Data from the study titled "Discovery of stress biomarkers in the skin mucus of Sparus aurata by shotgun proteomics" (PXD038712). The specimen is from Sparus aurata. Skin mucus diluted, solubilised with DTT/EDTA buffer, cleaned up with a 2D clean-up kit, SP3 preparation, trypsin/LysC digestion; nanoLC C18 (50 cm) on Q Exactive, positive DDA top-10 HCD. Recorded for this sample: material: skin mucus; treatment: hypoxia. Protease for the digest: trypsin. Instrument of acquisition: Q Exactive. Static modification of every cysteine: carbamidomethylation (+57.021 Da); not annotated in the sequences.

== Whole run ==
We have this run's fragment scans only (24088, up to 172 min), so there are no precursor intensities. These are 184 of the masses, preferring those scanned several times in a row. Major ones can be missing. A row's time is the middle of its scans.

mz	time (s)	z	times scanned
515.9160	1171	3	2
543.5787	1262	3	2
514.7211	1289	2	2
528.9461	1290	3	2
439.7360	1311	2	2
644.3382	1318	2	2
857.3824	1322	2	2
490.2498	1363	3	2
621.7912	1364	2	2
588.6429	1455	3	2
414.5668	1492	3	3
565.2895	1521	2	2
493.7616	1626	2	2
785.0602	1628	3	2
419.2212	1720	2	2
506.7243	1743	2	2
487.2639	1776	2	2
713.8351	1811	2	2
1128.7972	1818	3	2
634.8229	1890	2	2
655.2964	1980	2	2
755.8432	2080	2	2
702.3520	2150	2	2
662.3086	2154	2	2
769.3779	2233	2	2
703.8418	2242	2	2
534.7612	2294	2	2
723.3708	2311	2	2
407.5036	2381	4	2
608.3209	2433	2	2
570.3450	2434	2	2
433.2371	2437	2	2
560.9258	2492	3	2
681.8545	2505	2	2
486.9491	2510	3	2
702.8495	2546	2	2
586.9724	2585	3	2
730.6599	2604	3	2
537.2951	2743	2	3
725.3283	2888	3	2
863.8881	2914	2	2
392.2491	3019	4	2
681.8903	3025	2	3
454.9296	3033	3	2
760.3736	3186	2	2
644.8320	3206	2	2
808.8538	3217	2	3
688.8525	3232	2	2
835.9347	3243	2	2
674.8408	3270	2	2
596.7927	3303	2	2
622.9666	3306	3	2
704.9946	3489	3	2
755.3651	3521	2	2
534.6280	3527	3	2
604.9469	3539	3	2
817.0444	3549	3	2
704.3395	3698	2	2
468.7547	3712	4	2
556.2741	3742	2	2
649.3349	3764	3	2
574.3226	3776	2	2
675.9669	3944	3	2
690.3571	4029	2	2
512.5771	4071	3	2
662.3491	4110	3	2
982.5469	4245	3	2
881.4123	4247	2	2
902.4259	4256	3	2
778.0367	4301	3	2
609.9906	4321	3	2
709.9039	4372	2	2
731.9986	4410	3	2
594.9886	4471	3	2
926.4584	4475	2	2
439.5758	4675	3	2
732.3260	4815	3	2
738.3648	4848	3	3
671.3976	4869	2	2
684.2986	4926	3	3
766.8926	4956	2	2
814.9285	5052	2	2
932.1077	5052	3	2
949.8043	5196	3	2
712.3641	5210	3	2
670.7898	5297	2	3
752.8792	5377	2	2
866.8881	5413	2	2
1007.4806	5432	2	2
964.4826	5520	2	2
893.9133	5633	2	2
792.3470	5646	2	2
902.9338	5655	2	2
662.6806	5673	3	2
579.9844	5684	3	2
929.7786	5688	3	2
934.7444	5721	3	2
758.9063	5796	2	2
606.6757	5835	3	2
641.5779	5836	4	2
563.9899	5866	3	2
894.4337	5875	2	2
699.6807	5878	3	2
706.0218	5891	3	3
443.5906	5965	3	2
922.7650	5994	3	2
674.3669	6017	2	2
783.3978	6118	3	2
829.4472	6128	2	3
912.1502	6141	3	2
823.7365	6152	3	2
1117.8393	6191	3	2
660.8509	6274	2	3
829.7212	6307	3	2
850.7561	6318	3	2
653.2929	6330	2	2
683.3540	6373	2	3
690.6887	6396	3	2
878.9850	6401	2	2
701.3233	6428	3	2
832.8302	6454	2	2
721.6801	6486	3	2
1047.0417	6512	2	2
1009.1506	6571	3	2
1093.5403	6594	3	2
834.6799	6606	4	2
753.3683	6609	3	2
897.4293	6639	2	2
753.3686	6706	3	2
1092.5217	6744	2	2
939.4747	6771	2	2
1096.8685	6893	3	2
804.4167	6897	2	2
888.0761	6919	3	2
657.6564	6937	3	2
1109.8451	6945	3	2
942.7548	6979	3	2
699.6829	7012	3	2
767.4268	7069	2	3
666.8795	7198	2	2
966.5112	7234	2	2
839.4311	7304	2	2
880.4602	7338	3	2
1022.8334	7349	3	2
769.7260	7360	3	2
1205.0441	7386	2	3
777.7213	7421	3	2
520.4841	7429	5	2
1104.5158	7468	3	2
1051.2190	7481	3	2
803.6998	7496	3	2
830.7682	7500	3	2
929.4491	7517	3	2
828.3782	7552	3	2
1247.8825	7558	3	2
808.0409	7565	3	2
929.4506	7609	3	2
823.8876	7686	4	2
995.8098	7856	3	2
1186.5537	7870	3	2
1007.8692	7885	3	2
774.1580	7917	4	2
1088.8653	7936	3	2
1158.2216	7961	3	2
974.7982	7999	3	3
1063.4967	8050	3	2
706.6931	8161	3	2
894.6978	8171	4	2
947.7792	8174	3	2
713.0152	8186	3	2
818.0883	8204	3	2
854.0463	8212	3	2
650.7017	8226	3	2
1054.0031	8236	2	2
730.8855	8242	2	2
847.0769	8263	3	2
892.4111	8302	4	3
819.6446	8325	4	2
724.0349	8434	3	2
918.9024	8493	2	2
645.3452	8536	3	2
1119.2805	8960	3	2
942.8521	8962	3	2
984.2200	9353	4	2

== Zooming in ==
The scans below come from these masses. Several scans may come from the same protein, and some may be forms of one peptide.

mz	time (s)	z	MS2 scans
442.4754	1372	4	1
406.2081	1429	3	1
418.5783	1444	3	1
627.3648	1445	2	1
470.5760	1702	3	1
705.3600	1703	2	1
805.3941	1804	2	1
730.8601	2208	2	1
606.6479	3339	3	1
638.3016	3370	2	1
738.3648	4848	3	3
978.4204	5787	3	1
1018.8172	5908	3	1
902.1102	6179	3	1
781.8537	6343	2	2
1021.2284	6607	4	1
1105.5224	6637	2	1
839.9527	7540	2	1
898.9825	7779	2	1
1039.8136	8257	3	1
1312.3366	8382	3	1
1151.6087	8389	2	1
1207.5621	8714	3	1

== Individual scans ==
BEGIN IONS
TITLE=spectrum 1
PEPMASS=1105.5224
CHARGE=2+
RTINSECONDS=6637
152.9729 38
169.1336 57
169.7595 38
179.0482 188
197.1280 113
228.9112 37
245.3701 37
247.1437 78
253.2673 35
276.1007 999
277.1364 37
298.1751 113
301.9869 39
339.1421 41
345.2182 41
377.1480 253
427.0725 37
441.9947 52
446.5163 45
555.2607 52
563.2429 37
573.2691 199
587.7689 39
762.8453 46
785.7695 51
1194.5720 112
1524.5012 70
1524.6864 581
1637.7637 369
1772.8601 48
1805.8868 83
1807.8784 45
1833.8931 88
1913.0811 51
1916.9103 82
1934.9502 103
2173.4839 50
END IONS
Annotated peaks: 179.0482 = y1 | 276.1007 = y2 | 377.1480 = y3 | 573.2691 = y5 | 247.1437 = b2 | 1194.5720 = b10 | 1524.6864 = b13 | 762.8453 = b13++ | 1637.7637 = b14 | 1833.8931 = b16 | 1934.9502 = b17 | 555.2607 = y5-H2O | 1805.8868 = a16 | 169.1336 = int PV-CO | 197.1280 = int PV | 298.1751 = int PVT
Peptide candidates:
1) VFIFQACRGDQSDIPVTPC, 90%
Source protein: Caspase-6 (CASP6, A0A671WS44)

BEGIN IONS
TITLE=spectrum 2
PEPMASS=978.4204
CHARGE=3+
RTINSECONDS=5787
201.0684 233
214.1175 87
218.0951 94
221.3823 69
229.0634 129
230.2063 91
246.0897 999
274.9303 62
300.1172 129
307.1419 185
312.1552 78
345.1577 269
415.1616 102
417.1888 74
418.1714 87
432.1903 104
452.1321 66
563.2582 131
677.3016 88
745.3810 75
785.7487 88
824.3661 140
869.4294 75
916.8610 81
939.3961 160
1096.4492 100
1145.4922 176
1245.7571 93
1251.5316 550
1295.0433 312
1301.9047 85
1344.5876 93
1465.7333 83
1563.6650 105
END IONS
Annotated peaks: 307.1419 = y2 | 563.2582 = y5 | 677.3016 = y6 | 824.3661 = y7 | 939.3961 = y8 | 1145.4922 = y19++ | 1251.5316 = y21++ | 1295.0433 = y22++ | 1344.5876 = y23++ | 246.0897 = b2 | 345.1577 = b3 | 432.1903 = b4 | 417.1888 = y3-H2O | 418.1714 = y3-NH3 | 229.0634 = b2-NH3 | 415.1616 = b4-NH3 | 218.0951 = a2 | 214.1175 = int NV | 300.1172 = int SPD | 312.1552 = int PDV
Peptide candidates:
1) MNVSPDVNYEELARCTDDFNGAQCK, 90%
Source protein: Proteasome 26S subunit, ATPase 3 (PSMC3, A0A671U207)

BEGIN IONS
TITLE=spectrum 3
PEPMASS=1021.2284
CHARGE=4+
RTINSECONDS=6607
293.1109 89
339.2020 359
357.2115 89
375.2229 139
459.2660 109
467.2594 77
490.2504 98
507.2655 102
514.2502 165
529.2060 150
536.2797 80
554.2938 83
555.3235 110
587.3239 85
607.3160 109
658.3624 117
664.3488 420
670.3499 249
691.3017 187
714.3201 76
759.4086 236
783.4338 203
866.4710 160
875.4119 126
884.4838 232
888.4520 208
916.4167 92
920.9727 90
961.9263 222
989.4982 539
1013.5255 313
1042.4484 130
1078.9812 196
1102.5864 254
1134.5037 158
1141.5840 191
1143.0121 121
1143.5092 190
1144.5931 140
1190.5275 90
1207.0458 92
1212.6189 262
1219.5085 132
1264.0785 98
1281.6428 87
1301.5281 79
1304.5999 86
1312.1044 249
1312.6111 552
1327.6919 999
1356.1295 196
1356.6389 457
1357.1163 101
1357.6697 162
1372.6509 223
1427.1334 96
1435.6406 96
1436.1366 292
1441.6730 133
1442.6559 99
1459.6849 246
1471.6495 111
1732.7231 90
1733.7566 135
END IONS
Annotated peaks: 375.2229 = y3 | 490.2504 = y4 | 1144.5931 = y9 | 961.9263 = y15++ | 1078.9812 = y17++ | 1143.0121 = y18++ | 1207.0458 = y19++ | 1312.1044 = y21++ | 1435.6406 = y23++ | 1304.5999 = y32+++ | 555.3235 = b5 | 670.3499 = b6 | 783.4338 = b7 | 884.4838 = b8 | 1013.5255 = b9 | 507.2655 = b9++ | 1141.5840 = b10 | 1212.6189 = b11 | 1372.6509 = b12 | 1459.6849 = b13 | 1312.6111 = b33+++ | 357.2115 = y3-H2O | 1134.5037 = y18-NH3++ | 1427.1334 = y23-NH3++ | 866.4710 = b8-H2O | 1441.6730 = b13-H2O | 1442.6559 = b13-NH3 | 293.1109 = int EY | 339.2020 = int PLQ | 467.2594 = int PLQQ | 554.2938 = int PLQQS | 1143.5092 = y18++ isotope | 1436.1366 = y23++ isotope
Peptide candidates:
1) LGRDLDLTEQACSPLQQSFNEYCPDIQRQEDEVK, 99%
Source protein: Envoplakin-like (LOC115575925, A0A671U1Y1)

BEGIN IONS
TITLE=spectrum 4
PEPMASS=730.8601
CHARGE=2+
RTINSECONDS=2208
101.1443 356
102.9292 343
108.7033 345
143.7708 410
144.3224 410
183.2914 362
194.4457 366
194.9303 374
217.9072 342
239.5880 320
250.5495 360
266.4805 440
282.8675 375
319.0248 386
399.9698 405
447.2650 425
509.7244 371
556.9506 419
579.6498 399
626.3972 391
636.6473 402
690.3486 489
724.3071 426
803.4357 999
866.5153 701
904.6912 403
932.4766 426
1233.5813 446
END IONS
Annotated peaks: 447.2650 = y4 | 690.3486 = y6 | 803.4357 = y7 | 932.4766 = y8 | 1233.5813 = y10
Peptide candidates:
1) INDWELQDSRGK, 90%
Source protein: Envoplakin-like (LOC115575925, A0A671U1Y1)

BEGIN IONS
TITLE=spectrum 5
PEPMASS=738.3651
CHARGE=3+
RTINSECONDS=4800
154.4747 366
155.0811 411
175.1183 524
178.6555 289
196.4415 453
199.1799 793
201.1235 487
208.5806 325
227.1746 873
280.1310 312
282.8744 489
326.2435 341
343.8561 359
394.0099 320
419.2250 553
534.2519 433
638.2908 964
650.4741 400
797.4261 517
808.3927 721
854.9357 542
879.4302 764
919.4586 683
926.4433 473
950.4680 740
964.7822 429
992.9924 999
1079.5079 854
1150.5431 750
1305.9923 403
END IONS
Annotated peaks: 175.1183 = y1 | 926.4433 = y9 | 797.4261 = y15++ | 854.9357 = y16++ | 992.9924 = y18++ | 919.4586 = b17++ | 201.1235 = a2
Peptide candidates:
1) EVFEDAVEVRLPPGQNGSNR, 90%
Source protein: Nucleolin (ncl, A0A671Z3U5)

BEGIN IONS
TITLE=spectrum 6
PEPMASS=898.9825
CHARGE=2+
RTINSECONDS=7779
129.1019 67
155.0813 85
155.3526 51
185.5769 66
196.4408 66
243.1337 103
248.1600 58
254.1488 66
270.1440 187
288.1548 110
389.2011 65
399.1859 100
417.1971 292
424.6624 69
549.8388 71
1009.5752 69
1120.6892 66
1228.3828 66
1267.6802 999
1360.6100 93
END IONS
Annotated peaks: 1267.6802 = y11 | 288.1548 = b3 | 417.1971 = b4 | 270.1440 = b3-H2O | 399.1859 = b4-H2O | 389.2011 = a4 | 243.1337 = int LE
Peptide candidates:
1) SSLEIPEINAMIINPR, 60%
Source protein: THO complex 6 (THOC6, A0A671WC01), if the peptide is right

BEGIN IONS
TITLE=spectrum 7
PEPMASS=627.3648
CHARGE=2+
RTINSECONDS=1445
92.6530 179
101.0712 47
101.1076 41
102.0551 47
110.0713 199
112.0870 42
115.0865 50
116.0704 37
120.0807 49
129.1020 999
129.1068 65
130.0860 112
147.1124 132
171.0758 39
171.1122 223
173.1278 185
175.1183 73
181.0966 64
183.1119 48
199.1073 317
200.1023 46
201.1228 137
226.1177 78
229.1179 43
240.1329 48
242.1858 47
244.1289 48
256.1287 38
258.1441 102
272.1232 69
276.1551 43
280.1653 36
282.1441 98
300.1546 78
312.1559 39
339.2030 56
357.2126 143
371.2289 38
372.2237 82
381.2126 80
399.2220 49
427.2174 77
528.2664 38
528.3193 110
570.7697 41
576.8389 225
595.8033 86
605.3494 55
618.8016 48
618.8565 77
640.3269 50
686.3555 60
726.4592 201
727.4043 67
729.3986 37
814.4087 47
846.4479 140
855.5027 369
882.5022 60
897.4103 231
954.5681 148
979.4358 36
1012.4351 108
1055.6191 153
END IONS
Annotated peaks: 147.1124 = y1 | 372.2237 = y3 | 528.3193 = y4 | 726.4592 = y6 | 855.5027 = y7 | 954.5681 = y8 | 1055.6191 = y9 | 576.8389 = y10++ | 199.1073 = b2 | 300.1546 = b3 | 399.2220 = b4 | 528.2664 = b5 | 882.5022 = b8 | 129.1020 = y1-H2O | 130.0860 = y1-NH3 | 258.1441 = y2-NH3 | 181.0966 = b2-H2O | 282.1441 = b3-H2O | 381.2126 = b4-H2O | 171.1122 = a2 | 371.2289 = a4 | 427.2174 = int PTVE | 101.0712 = Q immonium | 101.1076 = K immonium | 102.0551 = E immonium | 112.0870 = R-NH3 immonium
Peptide candidates:
1) TPTVEVVRPQK, 99%
Source protein: Envoplakin-like (LOC115575925, A0A671U1Y1)

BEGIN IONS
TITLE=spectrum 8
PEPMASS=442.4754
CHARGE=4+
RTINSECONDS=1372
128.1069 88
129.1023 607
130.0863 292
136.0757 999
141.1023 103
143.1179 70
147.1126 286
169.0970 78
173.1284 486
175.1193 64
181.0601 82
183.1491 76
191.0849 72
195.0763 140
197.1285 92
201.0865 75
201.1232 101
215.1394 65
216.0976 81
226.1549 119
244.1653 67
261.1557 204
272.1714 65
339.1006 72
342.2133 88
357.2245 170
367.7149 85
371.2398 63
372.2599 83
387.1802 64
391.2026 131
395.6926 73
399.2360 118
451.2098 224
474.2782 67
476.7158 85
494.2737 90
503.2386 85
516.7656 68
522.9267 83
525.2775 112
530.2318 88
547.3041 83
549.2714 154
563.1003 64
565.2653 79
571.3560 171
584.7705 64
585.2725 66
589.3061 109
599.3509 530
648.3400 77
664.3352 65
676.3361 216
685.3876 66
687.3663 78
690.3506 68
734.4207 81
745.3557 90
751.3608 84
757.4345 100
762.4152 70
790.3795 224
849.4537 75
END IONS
Annotated peaks: 147.1126 = y1 | 261.1557 = y3 | 589.3061 = y6 | 676.3361 = y7 | 790.3795 = y8 | 395.6926 = y8++ | 503.2386 = y10++ | 584.7705 = y11++ | 522.9267 = y14+++ | 201.1232 = b2 | 357.2245 = b3 | 599.3509 = b5 | 762.4152 = b6 | 849.4537 = b7 | 129.1023 = y1-H2O | 130.0863 = y1-NH3 | 387.1802 = y8-NH3++ | 451.2098 = y9-NH3++ | 745.3557 = b13-NH3++ | 173.1284 = a2 | 571.3560 = a5 | 734.4207 = a6 | 216.0976 = int SQ | 399.2360 = int RLE | 136.0757 = Y immonium | 585.2725 = y11++ isotope
Peptide candidates:
1) SIRLEYSQNSGRDGGK, 99%
Source protein: Nucleolin (ncl, A0A671Z3U5)

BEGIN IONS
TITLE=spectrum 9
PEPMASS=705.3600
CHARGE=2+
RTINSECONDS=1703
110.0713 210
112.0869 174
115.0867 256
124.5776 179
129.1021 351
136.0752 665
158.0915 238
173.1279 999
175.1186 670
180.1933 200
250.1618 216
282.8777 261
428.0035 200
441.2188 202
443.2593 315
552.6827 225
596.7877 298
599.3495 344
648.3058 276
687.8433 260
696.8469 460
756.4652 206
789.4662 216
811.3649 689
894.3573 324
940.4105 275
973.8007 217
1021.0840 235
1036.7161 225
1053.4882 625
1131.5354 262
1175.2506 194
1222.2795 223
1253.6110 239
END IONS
Annotated peaks: 175.1186 = y1 | 648.3058 = y6 | 811.3649 = y7 | 940.4105 = y8 | 1053.4882 = y9 | 599.3495 = b5 | 158.0915 = y1-NH3 | 596.7877 = y10-NH3++ | 173.1279 = a2 | 696.8469 = parent-NH3++ | 112.0869 = R-NH3 immonium | 136.0752 = Y immonium
Peptide candidates:
1) SIRLEYSQNSGR, 90%
Source protein: Nucleolin (ncl, A0A671Z3U5)

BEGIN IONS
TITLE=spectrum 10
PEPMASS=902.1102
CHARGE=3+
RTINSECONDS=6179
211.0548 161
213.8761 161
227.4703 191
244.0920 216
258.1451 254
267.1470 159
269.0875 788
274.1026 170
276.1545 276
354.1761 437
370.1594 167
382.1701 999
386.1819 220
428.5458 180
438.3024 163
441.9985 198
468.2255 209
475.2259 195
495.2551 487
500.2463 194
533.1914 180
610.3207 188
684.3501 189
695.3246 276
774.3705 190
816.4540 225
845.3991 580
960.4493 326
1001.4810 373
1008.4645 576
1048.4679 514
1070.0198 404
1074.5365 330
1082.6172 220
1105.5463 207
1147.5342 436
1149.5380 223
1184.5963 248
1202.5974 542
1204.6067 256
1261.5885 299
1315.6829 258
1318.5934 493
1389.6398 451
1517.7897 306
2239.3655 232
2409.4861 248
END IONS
Annotated peaks: 276.1545 = y2 | 816.4540 = y7 | 1074.5365 = y9 | 1202.5974 = y10 | 1315.6829 = y11 | 1001.4810 = y17++ | 1070.0198 = y18++ | 1105.5463 = y19++ | 269.0875 = b3 | 382.1701 = b4 | 495.2551 = b5 | 1048.4679 = b10 | 1147.5342 = b11 | 1261.5885 = b12 | 1389.6398 = b13 | 695.3246 = b13++ | 258.1451 = y2-H2O | 1184.5963 = y10-H2O | 354.1761 = a4
Peptide candidates:
1) N(-nh3)NGLLAHESEVNQLQEEGDRLVEK, 35%
2) NN(-nh3)GLLAHESEVNQLQEEGDRLVEK, 35%
Too few site-determining ions to place the modification firmly.
Source protein: Envoplakin-like (LOC115575925, A0A671U1Y1), if the peptide is right

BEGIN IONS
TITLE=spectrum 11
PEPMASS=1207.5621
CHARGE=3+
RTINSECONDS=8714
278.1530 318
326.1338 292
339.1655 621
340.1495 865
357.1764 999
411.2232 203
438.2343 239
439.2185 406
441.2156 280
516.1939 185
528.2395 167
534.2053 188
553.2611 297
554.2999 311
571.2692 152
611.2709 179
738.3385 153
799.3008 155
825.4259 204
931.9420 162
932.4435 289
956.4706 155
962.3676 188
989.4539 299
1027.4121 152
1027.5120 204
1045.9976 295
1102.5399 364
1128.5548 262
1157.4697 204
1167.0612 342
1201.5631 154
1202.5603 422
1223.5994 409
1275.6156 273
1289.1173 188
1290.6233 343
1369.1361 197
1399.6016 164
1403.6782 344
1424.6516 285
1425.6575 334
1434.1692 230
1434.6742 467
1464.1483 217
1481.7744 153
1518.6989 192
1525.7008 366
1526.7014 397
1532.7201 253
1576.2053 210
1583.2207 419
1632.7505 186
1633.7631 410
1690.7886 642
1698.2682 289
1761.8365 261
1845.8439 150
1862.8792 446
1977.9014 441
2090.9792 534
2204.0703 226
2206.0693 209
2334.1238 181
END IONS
Annotated peaks: 278.1530 = y2 | 441.2156 = y3 | 554.2999 = y4 | 825.4259 = y6 | 956.4706 = y7 | 1027.5120 = y8 | 1128.5548 = y9 | 1275.6156 = y10 | 1403.6782 = y11 | 1532.7201 = y12 | 1633.7631 = y13 | 1690.7886 = y14 | 1761.8365 = y15 | 1862.8792 = y16 | 931.9420 = y16++ | 1977.9014 = y17 | 989.4539 = y17++ | 2090.9792 = y18 | 1045.9976 = y18++ | 2204.0703 = y19 | 1102.5399 = y19++ | 1167.0612 = y20++ | 1223.5994 = y21++ | 1289.1173 = y22++ | 1369.1361 = y23++ | 1525.7008 = y26++ | 1583.2207 = y27++ | 1632.7505 = y28++ | 357.1764 = b3 | 571.2692 = b5 | 1845.8439 = y16-NH3 | 1424.6516 = y24-NH3++ | 339.1655 = b3-H2O | 340.1495 = b3-NH3 | 438.2343 = b4-H2O | 439.2185 = b4-NH3 | 553.2611 = b5-H2O | 611.2709 = b6-NH3 | 738.3385 = b7-H2O | 1027.4121 = b9-NH3 | 1157.4697 = b10-H2O | 1399.6016 = b12-H2O | 1201.5631 = parent-H2O+++ | 534.2053 = int CMLE | 932.4435 = y16++ isotope
Peptide candidates:
1) QVEVDGQQCMLEILDTAGTEQFTAMRDLYMK, 99%
Source protein: Ras-related protein Rap-1b (rap1b, A0A671W9H3)

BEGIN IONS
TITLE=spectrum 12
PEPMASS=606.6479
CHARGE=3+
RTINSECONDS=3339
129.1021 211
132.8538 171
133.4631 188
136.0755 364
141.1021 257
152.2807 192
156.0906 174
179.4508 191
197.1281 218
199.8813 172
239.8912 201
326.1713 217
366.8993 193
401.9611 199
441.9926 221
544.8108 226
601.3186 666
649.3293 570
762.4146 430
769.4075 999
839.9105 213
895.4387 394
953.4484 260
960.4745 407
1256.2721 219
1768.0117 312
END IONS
Annotated peaks: 601.3186 = y5 | 769.4075 = y7 | 649.3293 = b5 | 762.4146 = b6 | 129.1021 = y1-H2O | 960.4745 = b8-H2O | 197.1281 = int PV | 326.1713 = int PVE | 136.0755 = Y immonium
Peptide candidates:
1) SRIYELESAPAPVEEK, 90%
Source protein: Envoplakin-like (LOC115575925, A0A671U1Y1)

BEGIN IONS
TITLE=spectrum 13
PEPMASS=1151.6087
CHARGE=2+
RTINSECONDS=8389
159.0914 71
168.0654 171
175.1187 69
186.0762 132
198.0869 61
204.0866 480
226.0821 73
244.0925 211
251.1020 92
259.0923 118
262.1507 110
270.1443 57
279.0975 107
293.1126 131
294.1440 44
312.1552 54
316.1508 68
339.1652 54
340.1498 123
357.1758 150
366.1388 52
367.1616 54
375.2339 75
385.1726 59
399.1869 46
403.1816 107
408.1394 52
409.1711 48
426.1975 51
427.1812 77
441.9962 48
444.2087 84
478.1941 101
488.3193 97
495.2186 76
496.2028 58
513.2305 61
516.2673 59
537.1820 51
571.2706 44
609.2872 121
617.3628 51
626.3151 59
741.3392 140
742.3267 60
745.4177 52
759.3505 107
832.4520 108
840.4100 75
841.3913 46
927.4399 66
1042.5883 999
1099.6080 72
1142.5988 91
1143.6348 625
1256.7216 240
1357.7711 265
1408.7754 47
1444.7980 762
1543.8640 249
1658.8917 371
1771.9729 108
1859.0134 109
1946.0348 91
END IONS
Annotated peaks: 175.1187 = y1 | 262.1507 = y2 | 375.2339 = y3 | 488.3193 = y4 | 617.3628 = y5 | 745.4177 = y6 | 832.4520 = y7 | 1042.5883 = y9 | 1143.6348 = y10 | 1256.7216 = y11 | 1357.7711 = y12 | 1444.7980 = y13 | 1543.8640 = y14 | 1658.8917 = y15 | 1771.9729 = y16 | 1859.0134 = y17 | 1946.0348 = y18 | 244.0925 = b2 | 357.1758 = b3 | 444.2087 = b4 | 759.3505 = b7 | 226.0821 = b2-H2O | 339.1652 = b3-H2O | 340.1498 = b3-NH3 | 426.1975 = b4-H2O | 427.1812 = b4-NH3 | 513.2305 = b5-H2O | 626.3151 = b6-H2O | 741.3392 = b7-H2O | 742.3267 = b7-NH3 | 840.4100 = b8-H2O | 841.3913 = b8-NH3 | 927.4399 = b9-H2O | 1142.5988 = parent-H2O++ | 316.1508 = int DLS | 403.1816 = int DLSS
Peptide candidates:
1) QDLSSLDVSTLTPLSQEIISR, 99%
Source protein: protein-synthesizing GTPase (EIF2S3B, A0A671XBB7)

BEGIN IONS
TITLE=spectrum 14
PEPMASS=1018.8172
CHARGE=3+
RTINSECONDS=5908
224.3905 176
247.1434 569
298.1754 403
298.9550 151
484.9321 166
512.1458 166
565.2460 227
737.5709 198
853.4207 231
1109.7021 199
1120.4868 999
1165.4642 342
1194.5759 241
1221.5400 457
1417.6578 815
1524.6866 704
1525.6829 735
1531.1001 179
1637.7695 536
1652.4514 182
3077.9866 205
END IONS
Compared with scan 1, the neutral mass is about 844.40 Da heavier. Recurring here: that scan's b2, b10, b13 and b14. Moved by the same mass: scan 1's y2 to 1120.4868 (y11 here), y3 to 1221.5400 (y12 here), y5 to 1417.6578 (y14 here).
Annotated peaks: 565.2460 = y5 | 1120.4868 = y11 | 1221.5400 = y12 | 1417.6578 = y14 | 247.1434 = b2 | 1194.5759 = b10 | 1524.6866 = b13 | 1637.7695 = b14 | 298.1754 = int PVT | 1525.6829 = b13 isotope
Peptide candidates:
1) VFIFQACRGDQSDIPVTPCAAGVSESDK, 90%
Source protein: Caspase-6 (CASP6, A0A671WS44)

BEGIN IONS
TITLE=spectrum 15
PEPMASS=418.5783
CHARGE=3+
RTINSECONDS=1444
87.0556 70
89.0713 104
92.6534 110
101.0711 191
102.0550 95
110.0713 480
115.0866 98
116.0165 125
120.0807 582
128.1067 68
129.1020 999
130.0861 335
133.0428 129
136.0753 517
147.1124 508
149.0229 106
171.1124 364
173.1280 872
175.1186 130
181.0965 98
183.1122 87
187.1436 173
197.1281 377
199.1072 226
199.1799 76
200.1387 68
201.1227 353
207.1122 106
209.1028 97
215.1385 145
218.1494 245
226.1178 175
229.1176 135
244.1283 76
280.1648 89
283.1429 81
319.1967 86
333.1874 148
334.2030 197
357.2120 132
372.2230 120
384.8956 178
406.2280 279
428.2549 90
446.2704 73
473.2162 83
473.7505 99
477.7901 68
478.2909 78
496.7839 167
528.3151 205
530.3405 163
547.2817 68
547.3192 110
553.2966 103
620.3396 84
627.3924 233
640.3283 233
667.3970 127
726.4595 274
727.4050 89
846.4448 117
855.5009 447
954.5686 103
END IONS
Same neutral mass as scan 7, at another charge and at about the same time. Shared peaks include that scan's b2, y1, y3, y6, y7 and y8.
Annotated peaks: 147.1124 = y1 | 372.2230 = y3 | 627.3924 = y5 | 726.4595 = y6 | 855.5009 = y7 | 428.2549 = y7++ | 954.5686 = y8 | 477.7901 = y8++ | 384.8956 = y10+++ | 199.1072 = b2 | 129.1020 = y1-H2O | 130.0861 = y1-NH3 | 181.0965 = b2-H2O | 171.1124 = a2 | 101.0711 = Q immonium | 102.0550 = E immonium | 478.2909 = y8++ isotope
Peptide candidates:
1) TPTVEVVRPQK, 99%
Source protein: Envoplakin-like (LOC115575925, A0A671U1Y1)

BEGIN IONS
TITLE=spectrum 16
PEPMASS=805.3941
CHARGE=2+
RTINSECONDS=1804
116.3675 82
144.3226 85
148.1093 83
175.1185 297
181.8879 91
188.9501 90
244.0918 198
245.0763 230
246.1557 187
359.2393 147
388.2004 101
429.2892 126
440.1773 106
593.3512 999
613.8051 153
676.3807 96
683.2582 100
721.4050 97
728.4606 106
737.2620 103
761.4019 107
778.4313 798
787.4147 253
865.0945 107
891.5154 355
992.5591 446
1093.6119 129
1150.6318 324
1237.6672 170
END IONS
Annotated peaks: 175.1185 = y1 | 246.1557 = y2 | 359.2393 = y3 | 593.3512 = y5 | 721.4050 = y6 | 778.4313 = y7 | 891.5154 = y8 | 992.5591 = y9 | 1093.6119 = y10 | 1150.6318 = y11 | 1237.6672 = y12 | 244.0918 = b3 | 761.4019 = y7-NH3 | 245.0763 = int DE
Peptide candidates:
1) AGDESGTTLGQPHLAR, 90%
Source protein: protein-synthesizing GTPase (EIF2S3B, A0A671XBB7)

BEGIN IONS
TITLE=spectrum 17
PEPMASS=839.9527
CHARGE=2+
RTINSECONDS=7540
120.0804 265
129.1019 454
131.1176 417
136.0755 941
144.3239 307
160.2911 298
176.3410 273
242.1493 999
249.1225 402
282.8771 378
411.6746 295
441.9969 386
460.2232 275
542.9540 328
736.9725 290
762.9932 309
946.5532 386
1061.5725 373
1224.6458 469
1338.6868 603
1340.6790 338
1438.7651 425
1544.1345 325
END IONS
Annotated peaks: 946.5532 = y8 | 1061.5725 = y9 | 1224.6458 = y10 | 1338.6868 = y11 | 242.1493 = b2 | 136.0755 = Y immonium
Peptide candidates:
1) LQVNYDTTLELLTR, 90%
Source protein: Envoplakin-like (LOC115575925, A0A671U1Y1)

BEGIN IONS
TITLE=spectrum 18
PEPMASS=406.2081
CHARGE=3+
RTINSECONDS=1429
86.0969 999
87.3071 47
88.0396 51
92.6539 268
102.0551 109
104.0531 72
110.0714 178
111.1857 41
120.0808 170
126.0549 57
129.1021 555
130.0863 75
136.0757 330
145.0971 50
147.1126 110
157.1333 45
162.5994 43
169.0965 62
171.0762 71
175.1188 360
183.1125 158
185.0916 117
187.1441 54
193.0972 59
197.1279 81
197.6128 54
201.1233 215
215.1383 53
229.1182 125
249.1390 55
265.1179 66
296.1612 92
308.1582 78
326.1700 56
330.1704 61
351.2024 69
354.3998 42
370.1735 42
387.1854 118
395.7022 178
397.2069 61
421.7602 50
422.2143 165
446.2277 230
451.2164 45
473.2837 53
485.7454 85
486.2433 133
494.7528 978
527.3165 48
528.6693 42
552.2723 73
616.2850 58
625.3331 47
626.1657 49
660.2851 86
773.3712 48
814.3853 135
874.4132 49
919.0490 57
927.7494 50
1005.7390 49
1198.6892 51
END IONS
Annotated peaks: 175.1188 = y1 | 395.7022 = y6++ | 446.2277 = y7++ | 494.7528 = y8++ | 330.1704 = y8+++ | 552.2723 = y9++ | 229.1182 = b2 | 326.1700 = b3 | 660.2851 = y5-NH3 | 773.3712 = y6-NH3 | 387.1854 = y6-NH3++ | 874.4132 = y7-NH3 | 485.7454 = y8-H2O++ | 486.2433 = y8-NH3++ | 308.1582 = b3-H2O | 201.1233 = a2 | 187.1441 = int TL-CO | 197.1279 = int TL-H2O | 215.1383 = int TL | 86.0969 = L/I immonium | 88.0396 = D immonium
Peptide candidates:
1) IDPTLCRADR, 99%
Source protein: protein-synthesizing GTPase (EIF2S3B, A0A671XBB7)

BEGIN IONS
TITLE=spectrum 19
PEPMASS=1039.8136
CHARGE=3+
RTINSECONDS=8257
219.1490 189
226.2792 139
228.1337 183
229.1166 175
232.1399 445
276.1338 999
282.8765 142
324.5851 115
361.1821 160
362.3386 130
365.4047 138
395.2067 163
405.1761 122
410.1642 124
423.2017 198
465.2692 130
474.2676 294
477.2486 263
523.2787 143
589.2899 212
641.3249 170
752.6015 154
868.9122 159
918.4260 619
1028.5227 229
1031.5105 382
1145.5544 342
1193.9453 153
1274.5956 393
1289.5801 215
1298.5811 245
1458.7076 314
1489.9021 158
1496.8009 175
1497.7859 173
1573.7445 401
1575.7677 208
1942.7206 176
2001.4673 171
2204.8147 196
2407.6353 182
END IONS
Annotated peaks: 232.1399 = y2 | 361.1821 = y3 | 474.2676 = y4 | 589.2899 = y5 | 918.4260 = y8 | 1031.5105 = y9 | 1145.5544 = y10 | 1274.5956 = y11 | 1458.7076 = y13 | 1573.7445 = y14 | 1298.5811 = y23++ | 276.1338 = b3 | 423.2017 = b4 | 1289.5801 = y23-H2O++ | 395.2067 = a4 | 228.1337 = int NL | 229.1166 = int VE
Peptide candidates:
1) GFAFVEFESTDDAKDALENLNNTDIEGR, 90%
Source protein: Nucleolin (ncl, A0A671Z3U5)

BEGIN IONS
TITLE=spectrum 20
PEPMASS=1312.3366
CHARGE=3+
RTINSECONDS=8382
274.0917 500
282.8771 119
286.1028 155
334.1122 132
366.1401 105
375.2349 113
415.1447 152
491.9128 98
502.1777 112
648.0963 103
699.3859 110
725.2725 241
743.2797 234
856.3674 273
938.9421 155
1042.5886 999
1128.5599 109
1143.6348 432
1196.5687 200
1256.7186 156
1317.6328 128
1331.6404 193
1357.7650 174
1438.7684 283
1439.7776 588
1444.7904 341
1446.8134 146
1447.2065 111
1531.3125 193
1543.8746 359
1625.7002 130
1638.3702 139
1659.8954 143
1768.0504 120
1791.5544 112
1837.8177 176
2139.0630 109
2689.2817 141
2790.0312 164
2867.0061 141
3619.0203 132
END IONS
Compared with scan 13, this peptide measures about 1632.79 Da heavier. Shared peaks include scan 13's y3, y9, y10, y11, y12, y13 and y14.
Annotated peaks: 375.2349 = y3 | 1042.5886 = y9 | 1143.6348 = y10 | 1256.7186 = y11 | 1357.7650 = y12 | 1444.7904 = y13 | 1543.8746 = y14 | 1438.7684 = y26++ | 1531.3125 = y28++ | 1638.3702 = y30++ | 286.1028 = b3 | 415.1447 = b4 | 502.1777 = b5 | 938.9421 = b18++ | 1196.5687 = b23++ | 1447.2065 = b28++ | 743.2797 = b8-H2O | 856.3674 = b9-H2O | 1331.6404 = b26-NH3++
Peptide candidates:
1) (ac)-AGDESGTTLGQPHLARQDLSSLDVSTLTPLSQEIISR, 90%
Source protein: protein-synthesizing GTPase (EIF2S3B, A0A671XBB7)

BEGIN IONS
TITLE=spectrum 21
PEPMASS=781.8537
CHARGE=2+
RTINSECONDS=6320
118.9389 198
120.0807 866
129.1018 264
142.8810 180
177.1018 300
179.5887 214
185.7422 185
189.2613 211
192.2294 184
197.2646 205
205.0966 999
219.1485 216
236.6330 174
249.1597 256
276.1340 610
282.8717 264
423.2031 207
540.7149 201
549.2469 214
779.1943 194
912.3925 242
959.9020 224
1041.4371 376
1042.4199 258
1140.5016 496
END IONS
Annotated peaks: 549.2469 = y5 | 912.3925 = y8 | 1041.4371 = y9 | 1140.5016 = y10 | 205.0966 = b2 | 276.1340 = b3 | 423.2031 = b4 | 129.1018 = y1-H2O | 177.1018 = a2 | 120.0807 = F immonium
Peptide candidates:
1) GFAFVEFESTDDAK, 90%
Source protein: Nucleolin (ncl, A0A671Z3U5)

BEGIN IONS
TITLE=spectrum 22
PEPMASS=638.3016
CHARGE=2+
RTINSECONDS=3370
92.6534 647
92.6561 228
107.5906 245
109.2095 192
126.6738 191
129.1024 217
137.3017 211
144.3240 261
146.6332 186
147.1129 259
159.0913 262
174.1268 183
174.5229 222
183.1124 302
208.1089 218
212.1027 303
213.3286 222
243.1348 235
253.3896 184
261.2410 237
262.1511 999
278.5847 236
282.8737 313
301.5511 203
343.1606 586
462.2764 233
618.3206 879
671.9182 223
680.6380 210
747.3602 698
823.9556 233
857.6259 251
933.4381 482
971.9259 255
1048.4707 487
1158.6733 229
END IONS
Compared with scan 4, this peptide measures about 185.12 Da lighter. Shifted by that mass: scan 4's y4 to 262.1511 (y2 here), y7 to 618.3206 (y5 here), y8 to 747.3602 (y6 here), y10 to 1048.4707 (y8 here).
Annotated peaks: 262.1511 = y2 | 618.3206 = y5 | 747.3602 = y6 | 933.4381 = y7 | 1048.4707 = y8 | 343.1606 = b3 | 159.0913 = W immonium
Peptide candidates:
1) INDWELQDSR, 99%
Source protein: Envoplakin-like (LOC115575925, A0A671U1Y1)

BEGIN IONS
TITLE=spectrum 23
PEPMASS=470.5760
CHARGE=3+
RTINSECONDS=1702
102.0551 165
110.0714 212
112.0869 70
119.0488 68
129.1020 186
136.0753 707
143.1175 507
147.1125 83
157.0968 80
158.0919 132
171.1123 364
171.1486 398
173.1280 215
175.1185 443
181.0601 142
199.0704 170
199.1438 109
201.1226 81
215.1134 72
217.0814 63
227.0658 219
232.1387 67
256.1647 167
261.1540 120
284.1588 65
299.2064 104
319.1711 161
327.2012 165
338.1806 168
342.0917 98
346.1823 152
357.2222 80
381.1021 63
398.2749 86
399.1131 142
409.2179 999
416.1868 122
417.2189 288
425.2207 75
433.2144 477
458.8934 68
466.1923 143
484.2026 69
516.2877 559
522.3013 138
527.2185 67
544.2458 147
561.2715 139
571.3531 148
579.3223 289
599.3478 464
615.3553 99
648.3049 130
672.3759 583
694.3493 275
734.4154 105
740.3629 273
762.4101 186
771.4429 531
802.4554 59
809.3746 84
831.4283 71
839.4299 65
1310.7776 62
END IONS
Same neutral mass as scan 9, in a different charge state and at about the same time. The peaks in common include scan 9's b5, y1 and y6.
Annotated peaks: 175.1185 = y1 | 232.1387 = y2 | 319.1711 = y3 | 433.2144 = y4 | 561.2715 = y5 | 648.3049 = y6 | 201.1226 = b2 | 357.2222 = b3 | 599.3478 = b5 | 762.4101 = b6 | 425.2207 = b7++ | 158.0919 = y1-NH3 | 215.1134 = y2-NH3 | 416.1868 = y4-NH3 | 544.2458 = y5-NH3 | 831.4283 = b7-H2O | 173.1280 = a2 | 571.3531 = a5 | 734.4154 = a6 | 102.0551 = E immonium | 112.0869 = R-NH3 immonium | 136.0753 = Y immonium
Peptide candidates:
1) SIRLEYSQNSGR, 99%
Source protein: Nucleolin (ncl, A0A671Z3U5)
Probably co-isolated: EDDGIAYR, 2+, precursor 469.71. Ions: 338.1806 = y2 | 409.2179 = y3 | 522.3013 = y4 | 579.3223 = y5 | 694.3493 = y6 | 809.3746 = y7

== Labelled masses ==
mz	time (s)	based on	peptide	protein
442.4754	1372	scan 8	SIRLEYSQNSGRDGGK	ncl
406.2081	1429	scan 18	IDPTLCRADR	EIF2S3B
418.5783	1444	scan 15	TPTVEVVRPQK	Envoplakin-like (A0A671U1Y1)
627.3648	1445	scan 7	TPTVEVVRPQK	Envoplakin-like (A0A671U1Y1)
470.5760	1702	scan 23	SIRLEYSQNSGR	ncl
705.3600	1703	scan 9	SIRLEYSQNSGR	ncl
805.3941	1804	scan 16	AGDESGTTLGQPHLAR	EIF2S3B
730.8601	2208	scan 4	INDWELQDSRGK	Envoplakin-like (A0A671U1Y1)
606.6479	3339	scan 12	SRIYELESAPAPVEEK	Envoplakin-like (A0A671U1Y1)
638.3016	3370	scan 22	INDWELQDSR	Envoplakin-like (A0A671U1Y1)
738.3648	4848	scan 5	EVFEDAVEVRLPPGQNGSNR	ncl
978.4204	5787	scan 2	MNVSPDVNYEELARCTDDFNGAQCK	PSMC3
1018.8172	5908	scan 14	VFIFQACRGDQSDIPVTPCAAGVSESDK	CASP6
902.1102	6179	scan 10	N(-nh3)NGLLAHESEVNQLQEEGDRLVEK (only a guess)	Envoplakin-like (A0A671U1Y1), if the peptide is right
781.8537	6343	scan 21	GFAFVEFESTDDAK	ncl
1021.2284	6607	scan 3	LGRDLDLTEQACSPLQQSFNEYCPDIQRQEDEVK	Envoplakin-like (A0A671U1Y1)
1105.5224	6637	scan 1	VFIFQACRGDQSDIPVTPC	CASP6
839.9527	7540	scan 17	LQVNYDTTLELLTR	Envoplakin-like (A0A671U1Y1)
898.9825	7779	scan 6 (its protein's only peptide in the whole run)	SSLEIPEINAMIINPR (uncertain)	THOC6, if the peptide is right (rests on one peptide)
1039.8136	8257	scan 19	GFAFVEFESTDDAKDALENLNNTDIEGR	ncl
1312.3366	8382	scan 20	(ac)-AGDESGTTLGQPHLARQDLSSLDVSTLTPLSQEIISR	EIF2S3B
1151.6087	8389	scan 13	QDLSSLDVSTLTPLSQEIISR	EIF2S3B
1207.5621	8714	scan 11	QVEVDGQQCMLEILDTAGTEQFTAMRDLYMK	rap1b

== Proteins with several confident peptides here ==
- Scans 1 and 14: 2 peptides of Caspase-6 (CASP6, A0A671WS44). These scans cover residues 163-190 of its 295 residues.
- Scans 3, 4, 7, 12, 15, 17 and 22: 6 peptides of Envoplakin-like (LOC115575925, A0A671U1Y1). These scans cover residues 421-432, 477-487, 668-701, 1263-1276 and 1427-1442 of its 2057 residues. Scan 10 may belong here too.
- Scans 5, 8, 9, 19, 21 and 23: 5 peptides of Nucleolin (ncl, A0A671Z3U5). These scans cover residues 376-395 and 485-528 of its 694 residues.
- Scans 13, 16, 18 and 20: 4 peptides of protein-synthesizing GTPase (EIF2S3B, A0A671XBB7). These scans cover residues 2-38 and 343-352 of its 479 residues.